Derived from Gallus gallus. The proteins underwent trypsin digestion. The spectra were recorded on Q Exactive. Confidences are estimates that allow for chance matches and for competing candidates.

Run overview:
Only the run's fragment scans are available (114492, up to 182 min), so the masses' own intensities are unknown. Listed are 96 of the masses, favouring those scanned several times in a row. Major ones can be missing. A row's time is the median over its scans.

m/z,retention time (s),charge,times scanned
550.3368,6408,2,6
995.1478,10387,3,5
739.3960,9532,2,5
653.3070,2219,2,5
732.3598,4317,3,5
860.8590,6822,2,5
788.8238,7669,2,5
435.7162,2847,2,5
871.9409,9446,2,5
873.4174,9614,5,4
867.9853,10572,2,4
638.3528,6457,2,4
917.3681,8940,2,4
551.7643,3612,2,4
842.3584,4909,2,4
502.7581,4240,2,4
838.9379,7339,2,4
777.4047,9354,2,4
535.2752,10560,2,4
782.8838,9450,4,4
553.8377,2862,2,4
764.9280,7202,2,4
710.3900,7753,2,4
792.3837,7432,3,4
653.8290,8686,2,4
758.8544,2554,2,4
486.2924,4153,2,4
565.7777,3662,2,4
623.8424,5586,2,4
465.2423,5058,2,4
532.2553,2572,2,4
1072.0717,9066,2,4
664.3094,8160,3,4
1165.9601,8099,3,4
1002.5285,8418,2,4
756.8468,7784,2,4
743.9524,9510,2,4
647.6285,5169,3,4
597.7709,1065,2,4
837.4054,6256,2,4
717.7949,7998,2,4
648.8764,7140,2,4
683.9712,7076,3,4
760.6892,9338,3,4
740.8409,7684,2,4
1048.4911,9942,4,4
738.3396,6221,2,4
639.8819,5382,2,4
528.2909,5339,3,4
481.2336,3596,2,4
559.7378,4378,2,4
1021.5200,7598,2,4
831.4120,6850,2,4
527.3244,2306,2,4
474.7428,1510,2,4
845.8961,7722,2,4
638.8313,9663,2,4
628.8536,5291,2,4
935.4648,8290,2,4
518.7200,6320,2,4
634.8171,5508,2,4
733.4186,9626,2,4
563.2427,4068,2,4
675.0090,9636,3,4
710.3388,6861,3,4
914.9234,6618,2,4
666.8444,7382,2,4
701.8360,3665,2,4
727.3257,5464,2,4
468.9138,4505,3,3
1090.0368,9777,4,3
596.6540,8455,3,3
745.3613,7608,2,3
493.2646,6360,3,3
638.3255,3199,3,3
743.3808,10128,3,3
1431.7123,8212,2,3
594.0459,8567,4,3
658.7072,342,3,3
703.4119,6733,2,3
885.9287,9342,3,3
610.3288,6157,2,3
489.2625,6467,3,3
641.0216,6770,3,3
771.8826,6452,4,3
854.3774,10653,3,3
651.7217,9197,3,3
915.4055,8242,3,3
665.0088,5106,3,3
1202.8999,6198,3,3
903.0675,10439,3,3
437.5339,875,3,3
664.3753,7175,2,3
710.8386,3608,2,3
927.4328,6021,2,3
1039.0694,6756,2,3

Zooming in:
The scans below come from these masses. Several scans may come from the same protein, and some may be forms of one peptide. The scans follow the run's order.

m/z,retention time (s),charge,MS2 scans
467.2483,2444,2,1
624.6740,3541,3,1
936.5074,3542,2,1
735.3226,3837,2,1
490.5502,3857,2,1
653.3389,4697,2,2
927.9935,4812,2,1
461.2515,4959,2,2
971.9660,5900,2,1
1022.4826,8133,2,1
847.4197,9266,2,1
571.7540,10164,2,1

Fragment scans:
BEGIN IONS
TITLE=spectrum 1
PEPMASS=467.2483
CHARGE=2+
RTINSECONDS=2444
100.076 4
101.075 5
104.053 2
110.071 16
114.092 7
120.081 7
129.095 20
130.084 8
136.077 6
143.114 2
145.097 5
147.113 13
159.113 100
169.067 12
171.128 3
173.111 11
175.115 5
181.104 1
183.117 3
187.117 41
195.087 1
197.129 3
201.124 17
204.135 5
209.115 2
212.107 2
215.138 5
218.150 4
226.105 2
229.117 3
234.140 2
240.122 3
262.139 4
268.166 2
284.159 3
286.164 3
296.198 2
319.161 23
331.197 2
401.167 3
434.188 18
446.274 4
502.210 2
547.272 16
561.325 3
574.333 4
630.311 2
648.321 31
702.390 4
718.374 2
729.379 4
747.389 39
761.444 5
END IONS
Top hit: SVVTLDGDK, 99%
From: Fatty acid-binding protein, brain (FABP7, Q05423)
Peak assignments: 159.113 a2, 747.389 y7, 648.321 y6, 319.161 y3, 434.188 y4, 201.124 int. VT, 547.272 y5, 147.113 y1, 130.084 y1-17, 215.138 int. TL, 262.139 y2, 729.379 y7-18, 401.167 int. LDGD, 229.117 int. LD, 197.129 int. TL-18, 630.311 y6-18, 268.166 b3-18

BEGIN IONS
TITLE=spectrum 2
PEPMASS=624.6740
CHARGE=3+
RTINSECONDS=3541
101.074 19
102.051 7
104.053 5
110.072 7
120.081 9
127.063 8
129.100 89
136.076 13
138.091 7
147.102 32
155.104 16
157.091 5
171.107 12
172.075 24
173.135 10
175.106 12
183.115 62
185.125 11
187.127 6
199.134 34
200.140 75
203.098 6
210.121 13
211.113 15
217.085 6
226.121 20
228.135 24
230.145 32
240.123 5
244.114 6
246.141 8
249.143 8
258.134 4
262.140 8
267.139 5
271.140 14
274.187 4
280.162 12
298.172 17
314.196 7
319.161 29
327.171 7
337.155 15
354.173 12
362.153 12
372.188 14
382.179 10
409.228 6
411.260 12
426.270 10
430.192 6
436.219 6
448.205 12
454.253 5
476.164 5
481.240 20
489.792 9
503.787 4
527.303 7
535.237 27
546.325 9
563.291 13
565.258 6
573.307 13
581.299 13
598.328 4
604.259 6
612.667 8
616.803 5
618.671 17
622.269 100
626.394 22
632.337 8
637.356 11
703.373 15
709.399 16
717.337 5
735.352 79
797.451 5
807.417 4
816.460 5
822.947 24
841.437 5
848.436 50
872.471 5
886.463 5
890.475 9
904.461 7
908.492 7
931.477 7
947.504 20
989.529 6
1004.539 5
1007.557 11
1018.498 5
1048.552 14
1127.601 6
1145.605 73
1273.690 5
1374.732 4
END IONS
Top hit: QVGNVTKPTVIISSEGDK, 99%
From: Fatty acid-binding protein, brain (FABP7, Q05423)
Peak assignments: 622.269 y6, 735.352 y7, 200.140 a2, 1145.605 y11, 848.436 y8, 319.161 y3, 535.237 y5, 822.947 y16^2, 228.135 b2, 481.240 b5-17, 947.504 y9, 618.671 p-18^3, 709.399 b7-18, 372.188 int. GNVT, 271.140 int. VGN, 1048.552 y10, 581.299 b6-18, 573.307 y11^2, 210.121 b2-18, 448.205 y4, 411.260 int. PTVI, 637.356 y12^2, 1007.557 b10-17, 426.270 int. VTKP, 262.140 y2, 908.492 b9-17, 1127.601 y11-18, 430.192 y4-18, 604.259 y6-18, 1273.690 y12, 872.471 y17^2, 454.253 b9-18^2, 717.337 y7-18, 503.787 b10-18^2

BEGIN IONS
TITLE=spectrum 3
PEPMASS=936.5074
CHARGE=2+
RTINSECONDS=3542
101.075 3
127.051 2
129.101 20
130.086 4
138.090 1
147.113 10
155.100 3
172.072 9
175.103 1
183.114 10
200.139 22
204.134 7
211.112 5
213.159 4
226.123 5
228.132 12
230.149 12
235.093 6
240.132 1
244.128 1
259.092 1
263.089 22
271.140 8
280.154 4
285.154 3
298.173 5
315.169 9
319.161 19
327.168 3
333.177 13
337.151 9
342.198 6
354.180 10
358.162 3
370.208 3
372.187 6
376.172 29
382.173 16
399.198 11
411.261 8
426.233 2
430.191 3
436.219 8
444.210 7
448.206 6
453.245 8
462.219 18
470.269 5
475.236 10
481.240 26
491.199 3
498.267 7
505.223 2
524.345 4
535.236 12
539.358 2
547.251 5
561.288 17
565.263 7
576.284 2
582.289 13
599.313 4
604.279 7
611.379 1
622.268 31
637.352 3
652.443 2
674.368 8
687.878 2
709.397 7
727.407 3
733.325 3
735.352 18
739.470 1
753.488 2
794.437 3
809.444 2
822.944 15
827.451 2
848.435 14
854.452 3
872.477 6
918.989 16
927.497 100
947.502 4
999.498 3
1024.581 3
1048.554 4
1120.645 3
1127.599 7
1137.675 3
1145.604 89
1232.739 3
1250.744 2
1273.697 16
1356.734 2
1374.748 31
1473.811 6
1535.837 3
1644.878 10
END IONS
Same neutral mass as scan 2, at another charge and at about the same time. Recurring here: scan 2's y8, y9, y10, y11, y12, y12^2, y16^2 and y17^2.
Top hit: QVGNVTKPTVIISSEGDK, 99%
From: Fatty acid-binding protein, brain (FABP7, Q05423)
Peak assignments: 927.497 p-18^2, 1145.604 y11, 1374.748 y13, 622.268 y6, 481.240 b5-17, 200.139 a2, 129.101 y1-18, 319.161 y3, 735.352 y7, 1273.697 y12, 382.173 b4-17, 822.944 y16^2, 848.435 y8, 582.289 b6-17, 535.236 y5, 230.149 int. TK, 228.132 b2, 399.198 b4, 147.113 y1, 1644.878 y16, 172.072 int. GN, 271.140 int. VGN, 411.261 int. PTVI, 498.267 b5, 709.397 b7-18, 1127.599 y11-18, 872.477 y17^2, 448.206 y4, 1473.811 y14, 372.187 int. GNVT, 470.269 a5, 524.345 int. PTVII, 130.086 y1-17, 947.502 y9, 1048.554 y10, 213.159 int. VI, 599.313 b6, 370.208 int. VGNV, 1120.645 b11-17, 1024.581 b10, 1232.739 b12-18, 285.154 b3, 637.352 y12^2, 854.452 b17-18^2, 794.437 y15^2, 727.407 b7, 430.191 y4-18, 1535.837 b15-18, 1250.744 b12, 687.878 y13^2, 1356.734 y13-18, 611.379 int. PTVIIS, 244.128 y2-18

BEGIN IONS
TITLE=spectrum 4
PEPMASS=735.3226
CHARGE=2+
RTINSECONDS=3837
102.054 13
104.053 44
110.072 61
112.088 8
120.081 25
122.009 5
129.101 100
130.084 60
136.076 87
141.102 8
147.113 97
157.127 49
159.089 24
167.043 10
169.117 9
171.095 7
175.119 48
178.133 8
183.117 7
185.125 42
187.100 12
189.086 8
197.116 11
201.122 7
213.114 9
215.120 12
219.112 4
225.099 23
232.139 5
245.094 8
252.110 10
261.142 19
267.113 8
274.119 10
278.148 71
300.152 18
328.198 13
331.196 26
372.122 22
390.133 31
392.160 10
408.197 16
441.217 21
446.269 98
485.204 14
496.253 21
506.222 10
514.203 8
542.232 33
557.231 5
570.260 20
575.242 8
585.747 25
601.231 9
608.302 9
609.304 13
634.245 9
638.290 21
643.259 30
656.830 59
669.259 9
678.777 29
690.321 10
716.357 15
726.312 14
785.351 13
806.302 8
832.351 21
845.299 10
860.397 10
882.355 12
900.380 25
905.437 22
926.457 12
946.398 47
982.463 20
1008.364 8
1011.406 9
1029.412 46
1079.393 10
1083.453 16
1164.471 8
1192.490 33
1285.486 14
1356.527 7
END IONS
Top hit: LADSHNFDEYMK, 99%
From: Fatty acid-binding protein, brain (FABP7, Q05423)
Peak assignments: 129.101 y1-18, 147.113 y1, 136.076 imm(Y), 278.148 y2, 110.072 imm(H), 130.084 y1-17, 946.398 y7, 1029.412 b9, 104.053 imm(M), 185.125 b2, 1192.490 b10, 542.232 y8^2, 643.259 y10^2, 678.777 y11^2, 585.747 y9^2, 900.380 b8, 120.081 imm(F), 225.099 int. SH, 638.290 b6, 832.351 y6, 441.217 y3, 570.260 y4, 300.152 b3, 1083.453 y8, 726.312 p-18^2, 102.054 imm(E), 785.351 b7, 252.110 int. HN, 1011.406 b9-18, 634.245 y10-18^2, 514.203 int. HNFD, 1356.527 y11

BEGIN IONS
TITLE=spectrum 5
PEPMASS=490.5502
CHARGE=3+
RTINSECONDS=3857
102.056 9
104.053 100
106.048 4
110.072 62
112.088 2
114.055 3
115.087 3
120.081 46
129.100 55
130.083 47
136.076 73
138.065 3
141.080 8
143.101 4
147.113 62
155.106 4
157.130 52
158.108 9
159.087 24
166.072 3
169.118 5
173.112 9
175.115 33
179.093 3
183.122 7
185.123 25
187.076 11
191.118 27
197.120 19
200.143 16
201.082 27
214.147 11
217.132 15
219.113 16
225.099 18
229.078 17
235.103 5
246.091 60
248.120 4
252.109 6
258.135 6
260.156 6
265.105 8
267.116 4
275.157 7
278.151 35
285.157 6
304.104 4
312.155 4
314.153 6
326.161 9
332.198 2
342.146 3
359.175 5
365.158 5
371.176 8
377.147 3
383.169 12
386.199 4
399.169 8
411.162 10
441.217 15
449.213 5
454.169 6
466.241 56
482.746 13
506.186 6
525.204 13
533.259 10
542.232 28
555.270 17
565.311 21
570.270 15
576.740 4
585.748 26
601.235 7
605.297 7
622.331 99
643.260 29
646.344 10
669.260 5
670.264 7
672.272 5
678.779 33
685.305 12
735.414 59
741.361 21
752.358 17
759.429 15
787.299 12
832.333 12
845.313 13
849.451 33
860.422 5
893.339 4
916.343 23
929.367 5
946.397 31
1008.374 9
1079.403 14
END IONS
The same neutral mass as scan 4, in a different charge state and at about the same time. Shared peaks include scan 4's y1, y2, y3, y7, y8^2, y9^2, y10^2 and y11^2.
Top hit: LADSHNFDEYMK, 99%
From: Fatty acid-binding protein, brain (FABP7, Q05423)
Peak assignments: 104.053 imm(M), 136.076 imm(Y), 147.113 y1, 110.072 imm(H), 120.081 imm(F), 278.151 y2, 678.779 y11^2, 946.397 y7, 643.260 y10^2, 542.232 y8^2, 585.748 y9^2, 441.217 y3, 411.162 int. ADSH, 102.056 imm(E), 670.264 y11-17^2, 506.186 int. NFDE, 454.169 int. DSHN, 929.367 y7-17, 576.740 y9-18^2, 377.147 int. NFD
Further peaks fit a co-eluting peptide: MNLGVGAYR (2+), giving 246.091 b2, 359.175 b3, 466.241 y4, 565.311 y5, 622.331 y6, 735.414 y7

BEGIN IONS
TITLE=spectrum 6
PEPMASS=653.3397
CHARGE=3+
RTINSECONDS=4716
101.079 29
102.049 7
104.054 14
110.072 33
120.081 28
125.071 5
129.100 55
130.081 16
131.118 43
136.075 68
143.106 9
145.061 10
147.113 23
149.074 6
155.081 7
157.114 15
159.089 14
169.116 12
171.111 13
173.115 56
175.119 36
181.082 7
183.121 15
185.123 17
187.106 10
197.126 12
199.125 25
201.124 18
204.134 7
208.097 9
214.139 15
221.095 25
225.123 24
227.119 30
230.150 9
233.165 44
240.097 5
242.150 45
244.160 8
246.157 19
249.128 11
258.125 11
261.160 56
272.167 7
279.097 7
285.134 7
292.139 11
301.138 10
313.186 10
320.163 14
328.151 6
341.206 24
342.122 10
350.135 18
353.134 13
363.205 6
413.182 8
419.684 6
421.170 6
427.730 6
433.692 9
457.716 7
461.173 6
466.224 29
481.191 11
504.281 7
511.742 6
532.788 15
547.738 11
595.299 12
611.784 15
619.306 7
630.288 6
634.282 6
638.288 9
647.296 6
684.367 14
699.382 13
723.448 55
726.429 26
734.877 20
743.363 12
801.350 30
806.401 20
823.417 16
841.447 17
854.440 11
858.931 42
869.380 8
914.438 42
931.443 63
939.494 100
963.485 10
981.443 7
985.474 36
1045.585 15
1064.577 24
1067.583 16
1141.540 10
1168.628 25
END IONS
Top hit: LQAYDAQTKPVLEYYR, 99%
From: GTP:AMP phosphotransferase AK3, mitochondrial (AK3, A0A8V0Y9V8)
Peak assignments: 939.494 y7, 136.075 imm(Y), 242.150 b2, 858.931 y14^2, 914.438 y15-17^2, 175.119 y1, 1168.628 y9, 225.123 b2-17, 350.135 int. AYD, 1067.583 y8, 823.417 y13^2, 684.367 y11^2, 743.363 y5, 313.186 b3, 630.288 y4, 421.170 int. AYDA

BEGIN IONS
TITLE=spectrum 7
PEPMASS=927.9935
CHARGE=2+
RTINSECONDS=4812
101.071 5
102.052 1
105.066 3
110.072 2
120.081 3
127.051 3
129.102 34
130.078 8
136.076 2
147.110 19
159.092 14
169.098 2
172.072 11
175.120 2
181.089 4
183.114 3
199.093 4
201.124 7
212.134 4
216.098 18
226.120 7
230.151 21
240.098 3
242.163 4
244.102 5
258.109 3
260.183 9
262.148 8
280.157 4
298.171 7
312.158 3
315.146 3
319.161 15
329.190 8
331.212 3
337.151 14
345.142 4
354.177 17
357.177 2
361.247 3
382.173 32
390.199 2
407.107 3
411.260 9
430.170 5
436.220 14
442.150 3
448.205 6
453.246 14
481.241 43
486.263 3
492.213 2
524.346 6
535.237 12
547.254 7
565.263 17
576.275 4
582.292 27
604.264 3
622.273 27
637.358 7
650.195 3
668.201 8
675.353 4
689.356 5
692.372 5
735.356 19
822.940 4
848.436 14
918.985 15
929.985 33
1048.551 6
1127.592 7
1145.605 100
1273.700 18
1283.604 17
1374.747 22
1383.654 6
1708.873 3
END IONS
Against scan 2, this peptide measures about 17.03 Da lighter. Recurring here: scan 2's y6, y7, y8, y10, y11, y12, y12^2 and y16^2.
Top hit: (-17.03)-QVGNVTKPTVIISSEGDK, 99%
From: Fatty acid-binding protein, brain (FABP7, Q05423)
Peak assignments: 1145.605 y11, 481.241 b5, 129.102 y1-18, 382.173 b4, 582.292 b6, 622.273 y6, 1374.747 y13, 230.151 int. TK, 735.356 y7, 147.110 y1, 1273.700 y12, 565.263 b6-17, 354.177 a4, 319.161 y3, 918.985 p-18^2, 848.436 y8, 453.246 a5, 535.237 y5, 172.072 int. GN, 411.260 int. PTVI, 201.124 int. VT, 637.358 y12^2, 1127.592 y11-18, 1048.551 y10, 448.205 y4, 524.346 int. PTVII, 692.372 b7-18, 101.071 imm(Q), 822.940 y16^2, 1708.873 b17, 604.264 y6-18, 183.114 a2

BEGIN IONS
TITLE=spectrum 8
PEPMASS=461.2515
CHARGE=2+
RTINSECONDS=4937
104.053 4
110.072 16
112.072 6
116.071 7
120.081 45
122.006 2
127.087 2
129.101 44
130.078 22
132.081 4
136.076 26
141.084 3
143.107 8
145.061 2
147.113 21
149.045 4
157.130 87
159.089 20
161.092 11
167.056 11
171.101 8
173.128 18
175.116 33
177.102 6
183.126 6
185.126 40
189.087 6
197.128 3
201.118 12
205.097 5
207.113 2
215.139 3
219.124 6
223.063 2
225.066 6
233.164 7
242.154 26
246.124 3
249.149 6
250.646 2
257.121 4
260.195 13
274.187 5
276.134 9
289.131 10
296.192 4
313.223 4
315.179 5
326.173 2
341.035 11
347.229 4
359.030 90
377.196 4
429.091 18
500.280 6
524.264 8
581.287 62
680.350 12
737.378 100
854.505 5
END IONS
Top hit: ALGVGFAMR, 99%
From: Fatty acid-binding protein, brain (FABP7, Q05423)
Peak assignments: 737.378 y7, 581.287 y5, 120.081 imm(F), 185.126 b2, 175.116 y1, 242.154 b3, 680.350 y6, 289.131 y2-17, 276.134 int. GFA, 524.264 y4, 377.196 y3, 104.053 imm(M)

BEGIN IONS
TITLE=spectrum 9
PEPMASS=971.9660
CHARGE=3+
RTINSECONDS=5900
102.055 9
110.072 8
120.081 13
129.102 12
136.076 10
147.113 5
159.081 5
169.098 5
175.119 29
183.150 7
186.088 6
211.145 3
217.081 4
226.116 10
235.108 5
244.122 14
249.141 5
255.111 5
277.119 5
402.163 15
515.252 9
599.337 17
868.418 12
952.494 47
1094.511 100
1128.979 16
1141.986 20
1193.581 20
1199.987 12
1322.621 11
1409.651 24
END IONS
Top hit: unassigned

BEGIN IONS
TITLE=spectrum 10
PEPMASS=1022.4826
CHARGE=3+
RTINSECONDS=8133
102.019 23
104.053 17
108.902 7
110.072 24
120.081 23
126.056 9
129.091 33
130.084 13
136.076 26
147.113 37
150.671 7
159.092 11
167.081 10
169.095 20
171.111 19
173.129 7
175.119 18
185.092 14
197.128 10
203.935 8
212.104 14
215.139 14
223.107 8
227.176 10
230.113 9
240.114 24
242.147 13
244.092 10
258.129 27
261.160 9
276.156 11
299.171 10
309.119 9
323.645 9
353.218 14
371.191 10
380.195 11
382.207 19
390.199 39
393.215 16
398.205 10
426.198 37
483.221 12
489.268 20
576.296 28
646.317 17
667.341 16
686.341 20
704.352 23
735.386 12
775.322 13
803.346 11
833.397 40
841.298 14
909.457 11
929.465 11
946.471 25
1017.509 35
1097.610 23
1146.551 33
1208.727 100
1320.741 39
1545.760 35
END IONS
Top hit: QQSVIELDTPSMTTEQMEALEQSVNEK, 90%
From: Alanyl-tRNA synthetase domain containing 1 (AARSD1, F1NC49)
Peak assignments: 833.397 y7, 390.199 y3, 426.198 b4-17, 147.113 y1, 1017.509 y9, 1146.551 y10, 576.296 y5, 946.471 y8, 704.352 y6, 489.268 y4, 686.341 y6-18, 104.053 imm(M), 667.341 b6-18, 130.084 y1-17, 929.465 y8-17, 276.156 y2, 371.191 int. LEQ

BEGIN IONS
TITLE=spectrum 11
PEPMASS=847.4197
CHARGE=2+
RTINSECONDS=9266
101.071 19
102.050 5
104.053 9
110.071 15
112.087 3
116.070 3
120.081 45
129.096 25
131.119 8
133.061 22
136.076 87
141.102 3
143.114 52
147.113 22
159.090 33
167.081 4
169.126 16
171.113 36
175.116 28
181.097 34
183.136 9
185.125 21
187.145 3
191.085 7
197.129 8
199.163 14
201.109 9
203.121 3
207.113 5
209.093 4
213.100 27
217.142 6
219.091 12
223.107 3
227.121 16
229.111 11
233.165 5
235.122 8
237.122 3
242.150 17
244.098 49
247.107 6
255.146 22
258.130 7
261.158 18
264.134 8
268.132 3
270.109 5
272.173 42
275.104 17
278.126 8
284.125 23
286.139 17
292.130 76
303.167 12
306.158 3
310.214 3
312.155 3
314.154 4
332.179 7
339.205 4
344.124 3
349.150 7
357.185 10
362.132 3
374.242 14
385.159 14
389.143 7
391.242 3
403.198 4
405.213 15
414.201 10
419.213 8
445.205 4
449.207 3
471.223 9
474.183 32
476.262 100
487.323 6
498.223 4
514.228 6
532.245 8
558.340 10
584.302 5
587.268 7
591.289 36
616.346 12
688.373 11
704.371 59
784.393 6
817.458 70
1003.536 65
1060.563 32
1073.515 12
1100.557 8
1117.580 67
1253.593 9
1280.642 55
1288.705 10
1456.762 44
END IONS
Top hit: GLDQYNWLLDGFPR, 99%
From: GTP:AMP phosphotransferase AK3, mitochondrial (AK3, A0A8V0Y9V8)
Peak assignments: 476.262 y4, 136.076 imm(Y), 292.130 int. QY, 817.458 y7, 1117.580 y9, 1003.536 y8, 704.371 y6, 1280.642 y10, 120.081 imm(F), 272.173 y2, 591.289 y5, 171.113 b2, 159.090 imm(W), 175.116 y1, 255.146 y2-17, 101.071 imm(Q), 286.139 b3, 414.201 b4, 264.134 int. QY-28, 1100.557 y9-17, 268.132 b3-18, 112.087 imm(R-17)

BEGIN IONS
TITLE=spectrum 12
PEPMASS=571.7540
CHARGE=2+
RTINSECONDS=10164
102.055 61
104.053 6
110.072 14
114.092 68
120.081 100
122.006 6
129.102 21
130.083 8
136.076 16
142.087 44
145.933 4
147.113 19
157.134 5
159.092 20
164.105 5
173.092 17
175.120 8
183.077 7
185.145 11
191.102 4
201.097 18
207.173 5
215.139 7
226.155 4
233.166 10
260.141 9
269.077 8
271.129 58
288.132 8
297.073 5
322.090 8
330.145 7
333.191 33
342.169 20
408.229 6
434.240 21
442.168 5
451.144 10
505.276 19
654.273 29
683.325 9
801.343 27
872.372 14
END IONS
Top hit: (+42.01)-VEAFC(+45.99)ATWK, 99%
From: Fatty acid-binding protein, brain (FABP7, Q05423)
Peak assignments: 120.081 imm(F), 114.092 a1, 102.055 imm(E), 271.129 b2, 142.087 b1, 333.191 y2, 654.273 y5, 801.343 y6, 129.102 y1-18, 434.240 y3, 342.169 b3, 159.092 imm(W), 147.113 y1, 505.276 y4, 173.092 int. AT, 872.372 y7, 260.141 int. TW-28, 322.090 int. C(+45.99)AT, 288.132 int. TW, 269.077 int. FC(+45.99)-28, 297.073 int. FC(+45.99)

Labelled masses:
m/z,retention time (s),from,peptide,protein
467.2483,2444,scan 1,SVVTLDGDK,FABP7
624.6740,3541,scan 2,QVGNVTKPTVIISSEGDK,FABP7
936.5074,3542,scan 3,QVGNVTKPTVIISSEGDK,FABP7
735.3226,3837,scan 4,LADSHNFDEYMK,FABP7
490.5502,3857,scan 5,LADSHNFDEYMK,FABP7
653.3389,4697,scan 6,LQAYDAQTKPVLEYYR,AK3
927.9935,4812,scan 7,(-17.03)-QVGNVTKPTVIISSEGDK,FABP7
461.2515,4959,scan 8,ALGVGFAMR,FABP7
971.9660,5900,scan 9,not assigned,-
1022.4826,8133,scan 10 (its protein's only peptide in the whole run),QQSVIELDTPSMTTEQMEALEQSVNEK,AARSD1 (rests on one peptide)
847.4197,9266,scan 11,GLDQYNWLLDGFPR,AK3
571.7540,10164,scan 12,(+42.01)-VEAFC(+45.99)ATWK,FABP7

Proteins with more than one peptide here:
- Scans 1, 2, 3, 4, 5, 7, 8 and 12: 5 peptides of Fatty acid-binding protein, brain (FABP7, Q05423). These scans cover residues 2-49 and 83-91 of its 132 residues.
- Scans 6 and 11: 2 peptides of GTP:AMP phosphotransferase AK3, mitochondrial (AK3, A0A8V0Y9V8). These scans cover residues 80-93 and 172-187 of its 235 residues.